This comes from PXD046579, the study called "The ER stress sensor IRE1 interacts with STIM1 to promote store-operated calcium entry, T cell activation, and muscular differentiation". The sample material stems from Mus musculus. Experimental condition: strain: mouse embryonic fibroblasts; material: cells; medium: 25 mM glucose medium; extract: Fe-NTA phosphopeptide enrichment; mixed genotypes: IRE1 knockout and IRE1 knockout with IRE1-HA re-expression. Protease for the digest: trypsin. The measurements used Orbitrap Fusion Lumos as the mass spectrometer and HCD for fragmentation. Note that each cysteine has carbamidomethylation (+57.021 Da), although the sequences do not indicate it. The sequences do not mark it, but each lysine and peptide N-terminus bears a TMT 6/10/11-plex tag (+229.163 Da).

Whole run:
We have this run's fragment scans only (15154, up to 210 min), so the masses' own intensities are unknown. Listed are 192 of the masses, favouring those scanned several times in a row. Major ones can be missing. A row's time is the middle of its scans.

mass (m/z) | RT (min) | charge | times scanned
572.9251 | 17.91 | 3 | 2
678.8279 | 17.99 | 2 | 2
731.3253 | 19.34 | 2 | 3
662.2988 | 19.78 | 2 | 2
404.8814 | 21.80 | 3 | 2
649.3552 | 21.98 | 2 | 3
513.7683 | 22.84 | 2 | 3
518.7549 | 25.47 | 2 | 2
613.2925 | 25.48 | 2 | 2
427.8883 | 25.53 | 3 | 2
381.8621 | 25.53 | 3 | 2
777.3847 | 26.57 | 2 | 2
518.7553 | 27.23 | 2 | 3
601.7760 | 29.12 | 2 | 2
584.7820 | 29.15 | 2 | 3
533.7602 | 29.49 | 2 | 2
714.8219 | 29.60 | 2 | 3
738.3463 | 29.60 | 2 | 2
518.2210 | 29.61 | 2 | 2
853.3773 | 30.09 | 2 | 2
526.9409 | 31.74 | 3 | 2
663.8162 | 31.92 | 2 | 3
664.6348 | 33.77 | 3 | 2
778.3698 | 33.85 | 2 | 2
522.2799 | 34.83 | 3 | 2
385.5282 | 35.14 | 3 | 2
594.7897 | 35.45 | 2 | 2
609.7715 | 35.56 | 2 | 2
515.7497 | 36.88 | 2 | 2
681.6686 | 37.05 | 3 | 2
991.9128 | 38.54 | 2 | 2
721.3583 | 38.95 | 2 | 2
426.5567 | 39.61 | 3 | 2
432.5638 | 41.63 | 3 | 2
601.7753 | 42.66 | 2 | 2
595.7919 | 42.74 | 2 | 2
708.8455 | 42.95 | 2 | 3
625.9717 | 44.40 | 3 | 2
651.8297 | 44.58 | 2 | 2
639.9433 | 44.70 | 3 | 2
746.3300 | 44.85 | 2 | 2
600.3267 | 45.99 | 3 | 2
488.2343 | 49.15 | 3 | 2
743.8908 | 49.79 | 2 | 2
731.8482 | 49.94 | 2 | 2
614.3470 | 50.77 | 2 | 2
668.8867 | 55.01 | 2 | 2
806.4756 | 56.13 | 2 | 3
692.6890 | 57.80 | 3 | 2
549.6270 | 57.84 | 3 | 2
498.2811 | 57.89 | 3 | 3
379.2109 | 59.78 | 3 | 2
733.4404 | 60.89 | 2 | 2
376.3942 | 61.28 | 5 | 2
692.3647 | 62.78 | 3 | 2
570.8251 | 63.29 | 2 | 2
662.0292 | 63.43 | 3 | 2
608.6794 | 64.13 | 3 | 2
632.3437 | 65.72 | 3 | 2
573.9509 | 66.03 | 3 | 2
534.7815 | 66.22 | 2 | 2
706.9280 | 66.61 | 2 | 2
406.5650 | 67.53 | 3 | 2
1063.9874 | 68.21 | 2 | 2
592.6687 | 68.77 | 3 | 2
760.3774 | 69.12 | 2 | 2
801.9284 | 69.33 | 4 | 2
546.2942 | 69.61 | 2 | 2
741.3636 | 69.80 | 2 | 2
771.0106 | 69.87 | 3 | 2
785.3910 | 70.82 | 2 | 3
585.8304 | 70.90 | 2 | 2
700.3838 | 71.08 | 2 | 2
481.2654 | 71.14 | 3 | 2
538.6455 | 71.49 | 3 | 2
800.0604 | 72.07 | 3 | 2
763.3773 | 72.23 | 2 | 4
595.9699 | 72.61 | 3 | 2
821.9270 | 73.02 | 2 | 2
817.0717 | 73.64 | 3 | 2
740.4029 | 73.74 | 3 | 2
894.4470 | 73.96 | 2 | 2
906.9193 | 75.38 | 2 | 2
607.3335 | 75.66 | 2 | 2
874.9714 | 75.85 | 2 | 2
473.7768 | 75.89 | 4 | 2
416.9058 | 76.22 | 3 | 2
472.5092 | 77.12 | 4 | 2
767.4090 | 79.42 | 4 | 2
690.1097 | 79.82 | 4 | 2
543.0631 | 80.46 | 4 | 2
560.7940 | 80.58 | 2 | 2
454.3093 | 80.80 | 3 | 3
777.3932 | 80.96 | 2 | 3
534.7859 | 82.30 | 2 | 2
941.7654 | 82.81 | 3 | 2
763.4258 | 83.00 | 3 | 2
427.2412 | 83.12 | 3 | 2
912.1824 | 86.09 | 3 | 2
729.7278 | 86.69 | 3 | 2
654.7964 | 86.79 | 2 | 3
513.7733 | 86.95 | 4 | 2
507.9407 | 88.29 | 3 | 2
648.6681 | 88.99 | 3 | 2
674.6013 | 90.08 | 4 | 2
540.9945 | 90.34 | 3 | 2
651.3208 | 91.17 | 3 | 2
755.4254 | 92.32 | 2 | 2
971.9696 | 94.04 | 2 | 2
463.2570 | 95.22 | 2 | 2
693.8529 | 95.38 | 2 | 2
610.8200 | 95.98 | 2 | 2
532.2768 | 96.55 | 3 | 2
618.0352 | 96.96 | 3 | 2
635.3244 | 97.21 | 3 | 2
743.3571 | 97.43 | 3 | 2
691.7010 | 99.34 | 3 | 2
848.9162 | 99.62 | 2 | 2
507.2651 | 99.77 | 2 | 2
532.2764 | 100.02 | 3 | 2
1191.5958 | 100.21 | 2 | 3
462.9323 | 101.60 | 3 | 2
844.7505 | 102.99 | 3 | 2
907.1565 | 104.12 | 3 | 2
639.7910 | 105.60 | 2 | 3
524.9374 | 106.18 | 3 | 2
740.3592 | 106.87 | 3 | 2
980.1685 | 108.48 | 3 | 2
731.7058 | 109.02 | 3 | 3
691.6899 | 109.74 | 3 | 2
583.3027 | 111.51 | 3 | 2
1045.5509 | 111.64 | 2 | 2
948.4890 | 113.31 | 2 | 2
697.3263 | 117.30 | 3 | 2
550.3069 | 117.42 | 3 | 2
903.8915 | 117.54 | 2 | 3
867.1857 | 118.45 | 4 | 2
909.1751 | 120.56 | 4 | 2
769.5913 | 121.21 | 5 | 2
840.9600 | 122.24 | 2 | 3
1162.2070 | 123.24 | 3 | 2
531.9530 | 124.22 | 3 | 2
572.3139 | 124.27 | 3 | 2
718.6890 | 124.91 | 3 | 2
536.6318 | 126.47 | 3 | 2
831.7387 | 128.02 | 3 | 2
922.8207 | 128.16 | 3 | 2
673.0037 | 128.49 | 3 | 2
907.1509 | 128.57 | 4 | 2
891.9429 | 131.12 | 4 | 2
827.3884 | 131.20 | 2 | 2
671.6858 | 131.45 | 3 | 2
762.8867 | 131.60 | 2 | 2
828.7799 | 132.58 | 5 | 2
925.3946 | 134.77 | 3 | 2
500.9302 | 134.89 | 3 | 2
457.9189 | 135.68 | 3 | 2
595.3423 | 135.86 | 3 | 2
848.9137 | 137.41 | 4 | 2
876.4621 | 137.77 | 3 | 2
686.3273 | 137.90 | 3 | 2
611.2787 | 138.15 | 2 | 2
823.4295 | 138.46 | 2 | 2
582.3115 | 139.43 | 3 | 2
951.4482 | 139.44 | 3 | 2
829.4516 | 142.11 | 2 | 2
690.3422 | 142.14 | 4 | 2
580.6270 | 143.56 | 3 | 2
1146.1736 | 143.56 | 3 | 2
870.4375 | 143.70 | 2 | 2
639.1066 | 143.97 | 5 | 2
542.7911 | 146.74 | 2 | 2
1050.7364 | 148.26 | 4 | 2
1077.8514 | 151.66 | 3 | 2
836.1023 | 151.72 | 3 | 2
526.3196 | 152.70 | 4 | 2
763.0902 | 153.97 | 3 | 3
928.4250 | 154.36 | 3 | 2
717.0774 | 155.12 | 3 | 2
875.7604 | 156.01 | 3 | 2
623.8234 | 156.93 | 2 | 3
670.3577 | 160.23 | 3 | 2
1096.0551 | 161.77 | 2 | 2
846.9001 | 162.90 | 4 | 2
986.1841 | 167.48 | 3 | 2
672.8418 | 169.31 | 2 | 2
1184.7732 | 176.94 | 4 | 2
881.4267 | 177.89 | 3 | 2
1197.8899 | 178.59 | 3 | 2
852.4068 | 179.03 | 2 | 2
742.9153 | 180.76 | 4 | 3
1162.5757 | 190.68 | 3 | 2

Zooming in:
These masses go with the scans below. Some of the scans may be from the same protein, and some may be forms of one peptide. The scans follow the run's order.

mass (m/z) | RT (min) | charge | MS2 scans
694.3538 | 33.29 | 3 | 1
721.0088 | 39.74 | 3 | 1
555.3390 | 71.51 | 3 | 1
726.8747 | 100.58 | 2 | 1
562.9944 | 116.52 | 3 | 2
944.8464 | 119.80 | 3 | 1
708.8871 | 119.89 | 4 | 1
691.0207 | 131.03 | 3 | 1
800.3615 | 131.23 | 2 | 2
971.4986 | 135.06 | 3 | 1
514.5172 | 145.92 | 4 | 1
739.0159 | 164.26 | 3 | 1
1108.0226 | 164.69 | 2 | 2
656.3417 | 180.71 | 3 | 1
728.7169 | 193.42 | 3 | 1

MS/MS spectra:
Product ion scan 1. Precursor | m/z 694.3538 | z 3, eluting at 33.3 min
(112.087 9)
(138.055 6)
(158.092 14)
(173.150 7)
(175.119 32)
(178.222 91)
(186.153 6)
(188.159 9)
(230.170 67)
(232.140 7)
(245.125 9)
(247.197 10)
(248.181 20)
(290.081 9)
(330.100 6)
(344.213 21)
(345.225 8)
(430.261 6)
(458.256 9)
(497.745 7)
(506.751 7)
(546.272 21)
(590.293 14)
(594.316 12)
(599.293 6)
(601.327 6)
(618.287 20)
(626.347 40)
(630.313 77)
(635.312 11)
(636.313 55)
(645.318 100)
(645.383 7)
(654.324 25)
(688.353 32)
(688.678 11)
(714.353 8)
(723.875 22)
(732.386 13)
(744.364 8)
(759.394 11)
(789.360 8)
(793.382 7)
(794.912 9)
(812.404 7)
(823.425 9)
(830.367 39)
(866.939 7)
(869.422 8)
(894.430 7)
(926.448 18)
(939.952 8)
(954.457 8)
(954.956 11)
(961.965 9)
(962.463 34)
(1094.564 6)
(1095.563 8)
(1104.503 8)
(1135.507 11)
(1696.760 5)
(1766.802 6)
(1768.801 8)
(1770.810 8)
Peaks accounted for:
R-17 immonium: 112.087
y1-17: 158.092
y1: 175.119
whole tag: 230.170
y2-17: 245.125
b1: 344.213
a2: 430.261
b2: 458.256
a3: 590.293
b6^2: 594.316
b3: 618.287
y11^2: 626.347
y7: 635.312
b8^2: 688.353
p-17^3: 688.678
b9^2: 723.875
y13^2: 732.386
b10^2: 759.394
y9: 793.382
b11^2: 794.912
y14^2: 812.404
b12^2: 823.425
b5: 830.367
b13^2: 866.939
y15^2: 869.422
y10: 894.430
Ranking:
- NNCPDKTSAAAGSSSR (confident, 99%)
Protein: E3 ubiquitin-protein ligase HECTD1 (Hectd1, Q69ZR2)

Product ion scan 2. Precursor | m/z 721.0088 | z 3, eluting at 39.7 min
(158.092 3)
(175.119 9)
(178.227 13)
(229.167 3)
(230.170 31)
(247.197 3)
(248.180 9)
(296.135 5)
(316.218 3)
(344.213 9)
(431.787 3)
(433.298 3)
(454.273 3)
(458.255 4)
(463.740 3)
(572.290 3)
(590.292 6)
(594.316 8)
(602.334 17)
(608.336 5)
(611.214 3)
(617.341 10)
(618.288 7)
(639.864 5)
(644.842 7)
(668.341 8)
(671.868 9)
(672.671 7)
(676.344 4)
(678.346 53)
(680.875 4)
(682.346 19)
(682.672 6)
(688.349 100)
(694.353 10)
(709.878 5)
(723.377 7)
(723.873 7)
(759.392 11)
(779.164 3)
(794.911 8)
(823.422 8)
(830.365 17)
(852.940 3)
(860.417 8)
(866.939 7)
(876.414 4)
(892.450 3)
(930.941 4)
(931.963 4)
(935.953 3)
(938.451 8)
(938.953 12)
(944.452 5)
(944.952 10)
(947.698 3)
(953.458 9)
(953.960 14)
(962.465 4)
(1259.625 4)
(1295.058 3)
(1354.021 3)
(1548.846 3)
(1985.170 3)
Against scan 1, the neutral mass is about 79.96 Da heavier. Shared peaks include scan 1's b6^2, b8^2, b9^2, b10^2, b11^2, b12^2, b13^2 and y1.
Peaks accounted for:
y1-17: 158.092
y1: 175.119
whole tag: 230.170
a1: 316.218
b1: 344.213
b2: 458.255
a3: 590.292
b6^2: 594.316
y11-98^2: 617.341
b3: 618.288
b7^2: 644.842
b8^2: 688.349
y13-98^2: 723.377
b9^2: 723.873
b10^2: 759.392
b11^2: 794.911
b12^2: 823.422
b5: 830.365
y15-98^2: 860.417
b13^2: 866.939
y10-98: 876.414
Ranking:
- NNCPDKTSAAAGSSS[Phospho]R (tentative, 50%)
- NNCPDKTSAAAGSS[Phospho]SR (doubtful, 35%)
- NNCPDKTSAAAGS[Phospho]SSR (doubtful, 15%)
These differ only in where the modification sits.
Protein: E3 ubiquitin-protein ligase HECTD1 (Hectd1, Q69ZR2)

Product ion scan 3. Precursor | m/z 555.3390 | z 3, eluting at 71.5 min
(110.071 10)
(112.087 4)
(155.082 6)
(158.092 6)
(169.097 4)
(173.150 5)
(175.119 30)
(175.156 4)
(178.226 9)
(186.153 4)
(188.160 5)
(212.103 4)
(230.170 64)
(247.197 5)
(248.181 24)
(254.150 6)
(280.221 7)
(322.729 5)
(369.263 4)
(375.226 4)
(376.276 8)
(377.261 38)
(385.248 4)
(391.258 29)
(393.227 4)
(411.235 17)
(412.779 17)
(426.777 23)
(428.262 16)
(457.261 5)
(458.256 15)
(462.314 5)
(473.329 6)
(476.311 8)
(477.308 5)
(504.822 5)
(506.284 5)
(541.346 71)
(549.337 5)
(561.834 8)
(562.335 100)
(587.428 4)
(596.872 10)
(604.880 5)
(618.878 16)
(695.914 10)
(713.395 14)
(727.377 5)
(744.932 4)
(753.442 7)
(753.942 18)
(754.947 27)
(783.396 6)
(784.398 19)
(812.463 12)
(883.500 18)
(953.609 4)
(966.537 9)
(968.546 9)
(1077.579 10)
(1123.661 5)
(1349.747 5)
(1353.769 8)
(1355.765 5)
Peaks accounted for:
H immonium: 110.071
R-17 immonium: 112.087
internal PG: 155.082
y1-17: 158.092
y1: 175.119
whole tag: 230.170
internal PGV: 254.150
b2^2: 322.729
b3^2: 391.258
y4-17: 411.235
b4^2: 426.777
y4: 428.262
b5^2: 476.311
b6^2: 504.822
y5: 541.346
p-18^3: 549.337
b7^2: 562.335
b1: 587.428
b8^2: 618.878
b10^2: 695.914
y7: 713.395
y8: 812.463
y9: 883.500
y11: 1077.579
b7: 1123.661
Ranking:
- KGHAVGDIPGVR (confident, 99%)
Protein: Small ribosomal subunit protein uS12 (Rps23, P62267)

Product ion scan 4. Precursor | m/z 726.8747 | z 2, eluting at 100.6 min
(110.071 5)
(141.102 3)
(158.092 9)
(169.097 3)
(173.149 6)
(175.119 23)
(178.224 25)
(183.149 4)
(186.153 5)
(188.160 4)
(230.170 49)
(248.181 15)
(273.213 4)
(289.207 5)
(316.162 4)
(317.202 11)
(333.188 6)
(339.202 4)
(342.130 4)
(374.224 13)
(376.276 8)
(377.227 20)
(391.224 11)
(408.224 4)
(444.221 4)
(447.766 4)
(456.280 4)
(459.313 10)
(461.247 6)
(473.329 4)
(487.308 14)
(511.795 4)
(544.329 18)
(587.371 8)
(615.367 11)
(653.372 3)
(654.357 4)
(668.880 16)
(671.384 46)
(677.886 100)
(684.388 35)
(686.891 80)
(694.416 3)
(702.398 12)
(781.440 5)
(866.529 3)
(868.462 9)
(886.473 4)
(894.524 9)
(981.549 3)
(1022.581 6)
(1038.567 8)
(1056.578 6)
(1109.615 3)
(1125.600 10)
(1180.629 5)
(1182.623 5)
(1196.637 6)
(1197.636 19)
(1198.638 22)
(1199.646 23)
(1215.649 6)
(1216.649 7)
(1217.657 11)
Peaks accounted for:
y1-17: 158.092
y1: 175.119
whole tag: 230.170
a1: 289.207
y3-17: 316.162
b1: 317.202
y3: 333.188
internal PLQ: 339.202
b2: 374.224
y4-17: 444.221
a3: 459.313
y4: 461.247
b3: 487.308
b4: 544.329
a5: 587.371
b5: 615.367
y6-18: 653.372
y6-17: 654.357
y6: 671.384
p-98^2: 677.886
b6-98: 684.388
b7-98: 781.440
y9-98: 868.462
b8-98: 894.524
y10-98: 981.549
b9-98: 1022.581
y11-98: 1038.567
b10-98: 1109.615
Ranking:
- SGLGAS[Phospho]PLQSAR (confident, 99%)
Protein: AMP deaminase 2 (Ampd2, Q9DBT5)

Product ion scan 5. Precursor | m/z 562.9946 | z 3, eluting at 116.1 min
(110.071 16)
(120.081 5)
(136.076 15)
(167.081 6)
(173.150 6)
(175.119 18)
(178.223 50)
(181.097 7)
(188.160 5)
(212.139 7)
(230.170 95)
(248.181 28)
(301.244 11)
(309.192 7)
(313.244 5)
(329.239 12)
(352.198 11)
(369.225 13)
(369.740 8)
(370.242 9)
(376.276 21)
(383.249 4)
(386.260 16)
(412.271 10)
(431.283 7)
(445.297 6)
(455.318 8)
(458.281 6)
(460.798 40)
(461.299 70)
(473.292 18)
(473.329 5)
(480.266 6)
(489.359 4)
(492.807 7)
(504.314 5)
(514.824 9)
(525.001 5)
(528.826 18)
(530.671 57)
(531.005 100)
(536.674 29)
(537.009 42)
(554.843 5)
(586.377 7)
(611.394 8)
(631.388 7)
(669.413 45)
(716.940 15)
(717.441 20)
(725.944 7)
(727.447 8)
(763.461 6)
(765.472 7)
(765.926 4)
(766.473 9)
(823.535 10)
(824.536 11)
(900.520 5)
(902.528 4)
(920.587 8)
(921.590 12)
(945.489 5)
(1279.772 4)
Peaks accounted for:
y1: 175.119
whole tag: 230.170
a1: 301.244
b1: 329.239
y3-17: 352.198
y3: 369.225
b2: 386.260
y5^2: 412.271
a3: 445.297
y6^2: 460.798
b3: 473.292
b4: 586.377
b5-98: 669.413
b6-98: 766.473
y5: 823.535
y5 iso1: 824.536
y6: 920.587
Ranking:
- VGSLT[Phospho]PPKPPR (confident, 99%)
Protein: Disks large homolog 5 (Dlg5, E9Q9R9)

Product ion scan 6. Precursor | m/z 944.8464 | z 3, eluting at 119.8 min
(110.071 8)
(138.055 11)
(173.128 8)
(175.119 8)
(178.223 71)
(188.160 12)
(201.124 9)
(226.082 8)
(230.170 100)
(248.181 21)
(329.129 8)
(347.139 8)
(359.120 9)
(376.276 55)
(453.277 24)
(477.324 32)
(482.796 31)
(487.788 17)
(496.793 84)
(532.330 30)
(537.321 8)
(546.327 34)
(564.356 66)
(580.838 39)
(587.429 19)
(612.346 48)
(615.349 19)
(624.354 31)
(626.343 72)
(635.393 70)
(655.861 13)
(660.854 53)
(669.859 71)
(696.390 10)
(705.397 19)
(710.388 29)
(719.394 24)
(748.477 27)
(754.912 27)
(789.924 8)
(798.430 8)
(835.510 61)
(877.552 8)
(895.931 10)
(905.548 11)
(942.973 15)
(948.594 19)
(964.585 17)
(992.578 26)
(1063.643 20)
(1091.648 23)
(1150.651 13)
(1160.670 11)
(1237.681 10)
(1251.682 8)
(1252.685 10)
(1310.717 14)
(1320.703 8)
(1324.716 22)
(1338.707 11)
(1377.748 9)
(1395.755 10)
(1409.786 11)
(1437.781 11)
Peaks accounted for:
internal IS-28: 173.128
internal IS: 201.124
whole tag: 230.170
internal SVC-18: 329.129
internal SVC: 347.139
y1: 376.276
b5^2: 453.277
y2: 477.324
b6-18^2: 487.788
b6^2: 496.793
b7-18^2: 537.321
b7^2: 546.327
y3: 564.356
b1: 587.429
b8^2: 626.343
y4: 635.393
b9-18^2: 660.854
b9^2: 669.859
b10-18^2: 710.388
b10^2: 719.394
y5: 748.477
b11^2: 754.912
b12^2: 798.430
y6: 835.510
a5: 877.552
b5: 905.548
b15^2: 942.973
y7: 948.594
a6: 964.585
b6: 992.578
b7: 1091.648
y9: 1150.651
y10: 1237.681
b8: 1251.682
b8 iso1: 1252.685
a9: 1310.717
b9-18: 1320.703
y11: 1324.716
b9: 1338.707
y12-18: 1377.748
y12: 1395.755
a10: 1409.786
b10: 1437.781
Ranking:
- KGSSSSVCSVASSSDISLASTK (confident, 99%)
Protein: E3 ubiquitin-protein ligase HECTD1 (Hectd1, Q69ZR2)

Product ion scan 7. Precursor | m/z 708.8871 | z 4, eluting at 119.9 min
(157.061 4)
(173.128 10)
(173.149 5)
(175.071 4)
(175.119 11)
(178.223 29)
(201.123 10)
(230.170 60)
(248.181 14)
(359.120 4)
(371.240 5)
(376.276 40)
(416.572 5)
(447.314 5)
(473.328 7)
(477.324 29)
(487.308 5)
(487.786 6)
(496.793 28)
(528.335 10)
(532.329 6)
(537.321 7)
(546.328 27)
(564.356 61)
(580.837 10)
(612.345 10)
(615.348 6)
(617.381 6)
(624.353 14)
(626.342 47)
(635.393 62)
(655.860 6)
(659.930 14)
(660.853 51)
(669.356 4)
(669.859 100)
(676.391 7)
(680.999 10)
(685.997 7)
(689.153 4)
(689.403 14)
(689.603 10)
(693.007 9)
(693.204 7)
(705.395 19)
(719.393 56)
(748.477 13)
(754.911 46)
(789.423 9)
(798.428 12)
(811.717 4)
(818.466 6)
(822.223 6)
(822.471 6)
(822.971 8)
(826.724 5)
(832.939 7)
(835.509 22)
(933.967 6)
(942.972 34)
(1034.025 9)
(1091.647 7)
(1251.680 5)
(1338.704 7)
Same neutral mass as scan 6, at another charge and at about the same time. Shared peaks include that scan's b12^2, b15^2, y1, y2, y3, y4, y5 and y6.
Peaks accounted for:
internal SS-18: 157.061
internal IS-28: 173.128
internal SS: 175.071
internal IS: 201.123
whole tag: 230.170
y1: 376.276
y2: 477.324
b6-18^2: 487.786
b6^2: 496.793
b7-18^2: 537.321
b7^2: 546.328
y3: 564.356
y4-18: 617.381
b8^2: 626.342
y4: 635.393
b9-18^2: 660.853
b9^2: 669.859
b10^2: 719.393
y5: 748.477
b11^2: 754.911
b12-18^2: 789.423
b12^2: 798.428
b13-18^2: 832.939
y6: 835.509
b15-18^2: 933.967
b15^2: 942.972
b17-18^2: 1034.025
b7: 1091.647
b8: 1251.680
b9: 1338.704
Ranking:
- KGSSSSVCSVASSSDISLASTK (confident, 99%)
Protein: E3 ubiquitin-protein ligase HECTD1 (Hectd1, Q69ZR2)

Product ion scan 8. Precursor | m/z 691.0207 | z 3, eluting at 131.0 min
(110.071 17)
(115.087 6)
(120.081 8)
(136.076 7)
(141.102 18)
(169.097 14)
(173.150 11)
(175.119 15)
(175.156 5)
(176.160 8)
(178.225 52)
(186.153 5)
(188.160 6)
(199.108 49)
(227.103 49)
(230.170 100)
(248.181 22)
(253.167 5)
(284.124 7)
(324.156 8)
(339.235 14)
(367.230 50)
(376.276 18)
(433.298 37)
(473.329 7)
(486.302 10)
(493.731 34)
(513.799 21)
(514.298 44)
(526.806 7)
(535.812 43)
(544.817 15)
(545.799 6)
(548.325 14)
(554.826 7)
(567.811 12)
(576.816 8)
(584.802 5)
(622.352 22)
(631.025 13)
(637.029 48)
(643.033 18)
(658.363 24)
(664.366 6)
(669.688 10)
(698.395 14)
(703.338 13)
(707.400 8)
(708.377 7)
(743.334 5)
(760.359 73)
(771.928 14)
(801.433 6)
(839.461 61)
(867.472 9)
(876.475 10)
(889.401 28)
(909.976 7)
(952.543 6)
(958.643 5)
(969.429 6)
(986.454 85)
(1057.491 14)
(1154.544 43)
Peaks accounted for:
H immonium: 110.071
F immonium: 120.081
whole tag: 230.170
a1: 339.235
b1: 367.230
y1: 376.276
y2: 433.298
a2: 486.302
b2: 514.298
y3: 548.325
b7^2: 554.826
y8-98^2: 567.811
p-98^3: 658.363
p-64^3: 669.688
b5: 839.461
b6: 952.543
Ranking:
- HFPLDLRTS[Phospho]M[Oxidation]DGK (tentative, 60%)
- HFPLDLRT[Phospho]SM[Oxidation]DGK (tentative, 40%)
These differ only in where the modification sits.
Protein: AMP deaminase 2 (Ampd2, Q9DBT5)

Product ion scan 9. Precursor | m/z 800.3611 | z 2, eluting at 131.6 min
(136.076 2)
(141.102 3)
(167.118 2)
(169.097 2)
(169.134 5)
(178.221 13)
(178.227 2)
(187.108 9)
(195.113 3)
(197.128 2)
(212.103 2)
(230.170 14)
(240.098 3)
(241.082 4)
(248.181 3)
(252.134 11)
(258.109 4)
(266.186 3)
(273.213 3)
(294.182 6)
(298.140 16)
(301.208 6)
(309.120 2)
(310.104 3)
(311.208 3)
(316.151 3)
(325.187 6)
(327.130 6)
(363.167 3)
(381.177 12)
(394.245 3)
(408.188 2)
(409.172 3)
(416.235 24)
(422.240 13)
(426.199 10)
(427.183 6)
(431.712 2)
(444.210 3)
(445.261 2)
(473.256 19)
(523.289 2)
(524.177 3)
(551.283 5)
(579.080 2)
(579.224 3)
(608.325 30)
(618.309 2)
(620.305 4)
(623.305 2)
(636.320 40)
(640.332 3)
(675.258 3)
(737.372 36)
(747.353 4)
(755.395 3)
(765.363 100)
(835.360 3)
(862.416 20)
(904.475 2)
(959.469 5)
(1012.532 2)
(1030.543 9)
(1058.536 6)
Peaks accounted for:
Y immonium: 136.076
internal PP-28: 167.118
internal PV-28: 169.134
y2-98: 187.108
internal PP: 195.113
internal PV: 197.128
whole tag: 230.170
internal QE-18: 240.098
internal QE: 258.109
a1: 273.213
internal PPV: 294.182
b1: 301.208
y3-98: 316.151
internal PVQ: 325.187
b2: 416.235
internal PPVQ: 422.240
y4-98: 444.210
a3: 445.261
b3: 473.256
y4-18: 524.177
internal PPVQE: 551.283
a4: 608.325
b4-18: 618.309
b4: 636.320
y6-98: 640.332
a5: 737.372
b5-18: 747.353
b5: 765.363
y7: 835.360
b6: 862.416
b7: 959.469
a8: 1030.543
b8: 1058.536
Ranking:
- ADGYEPPVQES[Phospho]V (confident, 99%)
Protein: Small ribosomal subunit protein eS1 (Rps3a, P97351)

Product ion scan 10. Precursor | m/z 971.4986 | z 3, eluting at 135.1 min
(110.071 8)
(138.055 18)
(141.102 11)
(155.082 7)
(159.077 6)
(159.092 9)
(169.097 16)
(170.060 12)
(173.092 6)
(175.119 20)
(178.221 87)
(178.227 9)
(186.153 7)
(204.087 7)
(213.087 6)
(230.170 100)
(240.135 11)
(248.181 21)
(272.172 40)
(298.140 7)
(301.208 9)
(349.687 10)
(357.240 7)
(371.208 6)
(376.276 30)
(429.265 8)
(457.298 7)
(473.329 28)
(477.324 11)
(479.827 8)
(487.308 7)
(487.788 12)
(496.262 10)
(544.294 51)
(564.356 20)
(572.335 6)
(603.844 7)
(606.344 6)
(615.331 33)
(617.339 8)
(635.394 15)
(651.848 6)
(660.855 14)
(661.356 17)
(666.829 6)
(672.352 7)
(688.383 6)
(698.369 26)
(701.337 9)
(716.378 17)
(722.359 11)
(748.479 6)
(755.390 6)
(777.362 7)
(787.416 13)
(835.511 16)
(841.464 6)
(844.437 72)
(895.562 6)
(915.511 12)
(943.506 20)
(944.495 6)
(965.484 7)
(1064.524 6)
Against scan 7, the neutral mass is about 79.95 Da heavier. The peaks in common include that scan's y1, y2, y3, y4, y5 and y6.
Peaks accounted for:
whole tag: 230.170
b3-98^2: 357.240
y1: 376.276
y2: 477.324
b6-98^2: 487.788
y3: 564.356
b8-98^2: 617.339
y4: 635.394
b9-98^2: 660.855
b9-98^2 iso1: 661.356
y5: 748.479
y6: 835.511
Ranking:
- KGS[Phospho]SSSVCSVASSSDISLASTK (tentative, 50%)
- KGSSSS[Phospho]VCSVASSSDISLASTK (doubtful, 25%)
- KGSSS[Phospho]SVCSVASSSDISLASTK (doubtful, 10%)
- KGSS[Phospho]SSVCSVASSSDISLASTK (doubtful, 10%)
These differ only in where the modification sits.
Protein: E3 ubiquitin-protein ligase HECTD1 (Hectd1, Q69ZR2)

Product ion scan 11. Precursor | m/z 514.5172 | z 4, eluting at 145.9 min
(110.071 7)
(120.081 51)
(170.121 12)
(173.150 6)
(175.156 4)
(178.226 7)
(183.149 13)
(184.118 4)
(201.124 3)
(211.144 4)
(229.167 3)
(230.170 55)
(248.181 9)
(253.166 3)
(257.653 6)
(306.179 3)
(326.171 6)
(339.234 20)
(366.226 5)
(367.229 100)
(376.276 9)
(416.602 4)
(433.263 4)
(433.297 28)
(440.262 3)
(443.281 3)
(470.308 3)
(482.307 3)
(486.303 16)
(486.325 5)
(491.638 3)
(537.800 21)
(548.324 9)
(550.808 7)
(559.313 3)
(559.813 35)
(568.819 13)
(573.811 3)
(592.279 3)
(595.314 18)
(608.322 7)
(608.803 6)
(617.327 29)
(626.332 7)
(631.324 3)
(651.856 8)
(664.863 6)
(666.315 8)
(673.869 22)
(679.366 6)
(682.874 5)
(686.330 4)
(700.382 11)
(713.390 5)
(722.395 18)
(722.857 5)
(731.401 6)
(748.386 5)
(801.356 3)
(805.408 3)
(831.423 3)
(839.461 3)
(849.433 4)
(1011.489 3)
Peaks accounted for:
H immonium: 110.071
F immonium: 120.081
internal PL-28: 183.149
b1^2: 184.118
internal PL: 211.144
whole tag: 230.170
b2^2: 257.653
b3^2: 306.179
internal PLD: 326.171
a1: 339.234
b1: 367.229
y1: 376.276
y2: 433.297
a2: 486.303
y3: 548.324
y8-98^2: 559.813
y8^2: 608.803
y9-98^2: 617.327
y9^2: 666.315
y10-98^2: 673.869
y4: 679.366
y11-98^2: 722.395
y10^2: 722.857
y5-98: 748.386
b5: 839.461
y6-98: 849.433
Ranking:
- HFPLDLRTS[Phospho]MDGK (leaning, 80%)
- HFPLDLRT[Phospho]SMDGK (doubtful, 20%)
These differ only in where the modification sits.
Protein: AMP deaminase 2 (Ampd2, Q9DBT5)

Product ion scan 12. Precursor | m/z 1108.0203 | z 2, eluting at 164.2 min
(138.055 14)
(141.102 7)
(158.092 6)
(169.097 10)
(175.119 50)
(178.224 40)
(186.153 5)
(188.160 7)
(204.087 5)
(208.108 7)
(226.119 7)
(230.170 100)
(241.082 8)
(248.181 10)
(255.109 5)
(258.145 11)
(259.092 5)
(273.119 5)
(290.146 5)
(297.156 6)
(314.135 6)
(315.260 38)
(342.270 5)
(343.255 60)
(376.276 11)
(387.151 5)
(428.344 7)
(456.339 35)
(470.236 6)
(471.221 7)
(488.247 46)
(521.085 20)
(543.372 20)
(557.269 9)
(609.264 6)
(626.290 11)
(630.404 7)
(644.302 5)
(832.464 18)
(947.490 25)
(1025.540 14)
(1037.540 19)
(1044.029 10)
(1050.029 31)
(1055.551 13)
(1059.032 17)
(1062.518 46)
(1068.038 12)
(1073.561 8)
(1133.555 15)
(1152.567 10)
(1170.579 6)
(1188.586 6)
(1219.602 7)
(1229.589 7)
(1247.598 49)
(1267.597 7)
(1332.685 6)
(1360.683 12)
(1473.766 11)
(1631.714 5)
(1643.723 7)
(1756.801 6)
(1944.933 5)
Peaks accounted for:
y1-17: 158.092
y1: 175.119
whole tag: 230.170
y2-17: 273.119
y2: 290.146
internal PTD: 314.135
a1: 315.260
b1: 343.255
a2: 428.344
b2: 456.339
y4-18: 470.236
y4-17: 471.221
y4: 488.247
b3: 543.372
y5-98: 557.269
b4: 630.404
y6-98: 644.302
b6: 832.464
b7: 947.490
y10-98: 1055.551
p-98^2: 1059.032
b8: 1062.518
b9: 1133.555
y11-98: 1170.579
a10: 1219.602
b10-18: 1229.589
b10: 1247.598
a11: 1332.685
b11: 1360.683
b12: 1473.766
Ranking:
- LLSSSDDDANILSS[Phospho]PTDR (confident, 98%)
Protein: Mediator of RNA polymerase II transcription subunit 24 (Med24, Q99K74)

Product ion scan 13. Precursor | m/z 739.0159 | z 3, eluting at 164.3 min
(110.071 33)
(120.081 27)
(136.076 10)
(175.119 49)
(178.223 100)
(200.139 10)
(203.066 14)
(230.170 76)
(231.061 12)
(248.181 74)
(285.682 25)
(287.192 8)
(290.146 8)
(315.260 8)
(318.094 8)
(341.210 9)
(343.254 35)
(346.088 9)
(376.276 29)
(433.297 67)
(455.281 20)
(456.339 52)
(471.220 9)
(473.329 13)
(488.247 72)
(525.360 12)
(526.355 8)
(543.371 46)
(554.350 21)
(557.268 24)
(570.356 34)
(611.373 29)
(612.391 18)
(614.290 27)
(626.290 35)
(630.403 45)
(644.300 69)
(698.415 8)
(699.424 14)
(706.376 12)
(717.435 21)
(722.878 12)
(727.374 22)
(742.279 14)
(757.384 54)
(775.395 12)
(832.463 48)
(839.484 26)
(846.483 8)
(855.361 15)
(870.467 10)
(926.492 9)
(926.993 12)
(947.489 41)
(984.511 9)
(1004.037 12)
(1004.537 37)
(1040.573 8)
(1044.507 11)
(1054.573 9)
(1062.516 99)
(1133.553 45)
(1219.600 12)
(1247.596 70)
The same neutral mass as scan 12, in a different charge state and at about the same time. Shared peaks include that scan's b6, b7, b8, b9, b10, y1, y2 and y4.
Peaks accounted for:
y1: 175.119
internal SD: 203.066
whole tag: 230.170
internal DD: 231.061
y2: 290.146
a1: 315.260
internal SDD: 318.094
b1: 343.254
internal DDD: 346.088
b2: 456.339
y4-17: 471.220
y4: 488.247
b3-18: 525.360
b3: 543.371
y5-98: 557.268
b4-18: 612.391
b4: 630.403
y6-98: 644.300
b5-18: 699.424
b5: 717.435
y6: 742.279
y7-98: 757.384
b6: 832.463
y7: 855.361
y8-98: 870.467
b7: 947.489
y9-98: 984.511
b8-18: 1044.507
b8: 1062.516
b9: 1133.553
a10: 1219.600
b10: 1247.596
Ranking:
- LLSSSDDDANILSS[Phospho]PTDR (confident, 98%)
Protein: Mediator of RNA polymerase II transcription subunit 24 (Med24, Q99K74)

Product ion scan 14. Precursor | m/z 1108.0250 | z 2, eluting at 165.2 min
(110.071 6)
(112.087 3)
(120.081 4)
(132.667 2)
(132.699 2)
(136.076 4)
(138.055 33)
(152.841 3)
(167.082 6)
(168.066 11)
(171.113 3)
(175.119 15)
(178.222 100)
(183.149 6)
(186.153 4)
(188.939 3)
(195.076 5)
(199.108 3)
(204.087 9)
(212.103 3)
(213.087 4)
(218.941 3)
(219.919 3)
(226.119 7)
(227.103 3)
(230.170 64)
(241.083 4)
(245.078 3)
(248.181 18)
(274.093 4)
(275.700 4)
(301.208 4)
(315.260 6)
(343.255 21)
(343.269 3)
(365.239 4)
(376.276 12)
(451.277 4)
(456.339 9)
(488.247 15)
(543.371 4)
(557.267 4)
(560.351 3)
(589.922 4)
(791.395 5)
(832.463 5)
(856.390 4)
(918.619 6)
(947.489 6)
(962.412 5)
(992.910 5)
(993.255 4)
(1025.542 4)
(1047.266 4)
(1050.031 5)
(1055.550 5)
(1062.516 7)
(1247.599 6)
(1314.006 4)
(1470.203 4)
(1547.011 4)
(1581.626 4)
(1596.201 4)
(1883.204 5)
The same precursor as scan 12. Shared peaks include that scan's b2, b3, b6, b7, b8, b10, y1 and y4.
Peaks accounted for:
R-17 immonium: 112.087
y1: 175.119
whole tag: 230.170
a1: 315.260
b1: 343.255
b2: 456.339
y4: 488.247
b3: 543.371
y5-98: 557.267
b6: 832.463
b7: 947.489
y10-98: 1055.550
b8: 1062.516
b10: 1247.599
Ranking:
- LLSSSDDDANILSS[Phospho]PTDR (fairly confident, 95%)
Protein: Mediator of RNA polymerase II transcription subunit 24 (Med24, Q99K74)

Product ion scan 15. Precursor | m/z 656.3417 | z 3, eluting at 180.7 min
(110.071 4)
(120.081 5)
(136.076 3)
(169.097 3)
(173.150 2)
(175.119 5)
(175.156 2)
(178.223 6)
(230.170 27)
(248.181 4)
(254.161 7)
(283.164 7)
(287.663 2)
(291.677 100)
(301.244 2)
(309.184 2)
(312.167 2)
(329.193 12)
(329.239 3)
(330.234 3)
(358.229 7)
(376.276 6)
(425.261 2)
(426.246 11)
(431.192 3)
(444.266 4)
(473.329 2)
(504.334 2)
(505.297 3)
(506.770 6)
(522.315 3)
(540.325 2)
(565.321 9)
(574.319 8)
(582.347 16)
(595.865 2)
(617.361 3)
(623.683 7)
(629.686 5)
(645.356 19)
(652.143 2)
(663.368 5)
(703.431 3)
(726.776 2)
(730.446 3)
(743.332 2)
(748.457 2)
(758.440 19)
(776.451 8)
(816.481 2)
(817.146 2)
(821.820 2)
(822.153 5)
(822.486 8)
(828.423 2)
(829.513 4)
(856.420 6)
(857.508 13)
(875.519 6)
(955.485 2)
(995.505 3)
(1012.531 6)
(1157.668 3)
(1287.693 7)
Peaks accounted for:
F immonium: 120.081
internal PA: 169.097
y1: 175.119
whole tag: 230.170
internal PR: 254.161
y5-17^2: 283.164
y5^2: 291.677
y3-17: 312.167
y3: 329.193
a1: 330.234
b1: 358.229
internal PAFD: 431.192
b2: 505.297
y9^2: 506.770
y5-17: 565.321
b3-98: 574.319
y5: 582.347
p-98^3: 623.683
b4-98: 645.356
b4: 743.332
b5-98: 758.440
a5: 828.423
b5: 856.420
b6-98: 857.508
b6: 955.485
y9-17: 995.505
y9: 1012.531
b10-98: 1287.693
Ranking:
- QFS[Phospho]ALVPAFDPRPGR (confident, 99%)
Protein: E3 ubiquitin-protein ligase HECTD1 (Hectd1, Q69ZR2)

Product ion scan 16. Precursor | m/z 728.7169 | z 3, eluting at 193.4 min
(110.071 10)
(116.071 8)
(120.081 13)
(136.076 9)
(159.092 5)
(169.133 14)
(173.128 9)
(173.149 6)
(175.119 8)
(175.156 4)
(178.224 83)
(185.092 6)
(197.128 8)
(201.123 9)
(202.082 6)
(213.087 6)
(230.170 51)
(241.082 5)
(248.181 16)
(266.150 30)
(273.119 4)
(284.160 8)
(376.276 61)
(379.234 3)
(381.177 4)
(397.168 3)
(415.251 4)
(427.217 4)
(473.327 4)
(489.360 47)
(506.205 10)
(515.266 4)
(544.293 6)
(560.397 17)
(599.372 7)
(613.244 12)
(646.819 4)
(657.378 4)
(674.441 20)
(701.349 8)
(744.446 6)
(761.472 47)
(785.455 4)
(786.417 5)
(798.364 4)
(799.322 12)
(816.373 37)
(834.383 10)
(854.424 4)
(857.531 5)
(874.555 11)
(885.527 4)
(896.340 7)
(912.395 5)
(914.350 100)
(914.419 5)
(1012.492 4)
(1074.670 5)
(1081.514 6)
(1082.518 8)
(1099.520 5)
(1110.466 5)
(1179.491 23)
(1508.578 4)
Peaks accounted for:
W immonium: 159.092
internal PV-28: 169.133
internal SL-28: 173.128
internal DP-28: 185.092
internal PV: 197.128
internal SL: 201.123
internal SN: 202.082
internal DP: 213.087
whole tag: 230.170
internal PVS-18: 266.150
internal SNA: 273.119
internal PVS: 284.160
y1: 376.276
b1: 397.168
y2: 489.360
b3-98: 515.266
y3: 560.397
b3: 613.244
y4: 674.441
b4-98: 701.349
y5-17: 744.446
y5: 761.472
b4: 799.322
b5-98: 816.373
y6-17: 857.531
y6: 874.555
b5-18: 896.340
b5: 914.350
b7-98: 1012.492
y8: 1074.670
b8-98: 1099.520
b7: 1110.466
b8-18: 1179.491
Ranking:
- S[Phospho]SEWDPVSLISNALK (tentative, 60%)
- SS[Phospho]EWDPVSLISNALK (tentative, 40%)
These differ only in where the modification sits.
Protein: Mitochondrial fission regulator 2 (Mtfr2, Q8VED8)

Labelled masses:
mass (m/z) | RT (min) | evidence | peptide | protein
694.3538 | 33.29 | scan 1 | NNCPDKTSAAAGSSSR | Hectd1
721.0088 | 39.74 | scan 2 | NNCPDKTSAAAGSSS[Phospho]R (site uncertain) | Hectd1
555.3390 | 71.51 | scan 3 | KGHAVGDIPGVR | Rps23
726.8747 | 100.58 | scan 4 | SGLGAS[Phospho]PLQSAR | Ampd2
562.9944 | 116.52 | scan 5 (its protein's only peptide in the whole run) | VGSLT[Phospho]PPKPPR | Dlg5 (rests on one peptide)
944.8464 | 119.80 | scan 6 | KGSSSSVCSVASSSDISLASTK | Hectd1
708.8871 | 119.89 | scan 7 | KGSSSSVCSVASSSDISLASTK | Hectd1
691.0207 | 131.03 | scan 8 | HFPLDLRTS[Phospho]M[Oxidation]DGK (site uncertain) | Ampd2
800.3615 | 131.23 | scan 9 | ADGYEPPVQES[Phospho]V | Rps3a
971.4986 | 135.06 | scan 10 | KGS[Phospho]SSSVCSVASSSDISLASTK (site uncertain) | Hectd1
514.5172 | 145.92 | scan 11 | HFPLDLRTS[Phospho]MDGK (site uncertain) | Ampd2
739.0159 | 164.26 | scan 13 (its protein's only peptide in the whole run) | LLSSSDDDANILSS[Phospho]PTDR | Med24 (rests on one peptide)
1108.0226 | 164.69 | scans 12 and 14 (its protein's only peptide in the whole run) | LLSSSDDDANILSS[Phospho]PTDR | Med24 (rests on one peptide)
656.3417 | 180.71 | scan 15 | QFS[Phospho]ALVPAFDPRPGR | Hectd1
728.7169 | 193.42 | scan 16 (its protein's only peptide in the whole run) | S[Phospho]SEWDPVSLISNALK (site uncertain) | Mtfr2 (rests on one peptide)

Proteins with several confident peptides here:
- Scans 1, 2, 6, 7, 10 and 15: 3 peptides of E3 ubiquitin-protein ligase HECTD1 (Hectd1, Q69ZR2). These scans cover residues 1371-1408 and 1775-1789 of its 2618 residues.
- Scans 4, 8 and 11: 2 peptides of AMP deaminase 2 (Ampd2, Q9DBT5). These scans cover residues 33-44 and 55-67 of its 824 residues.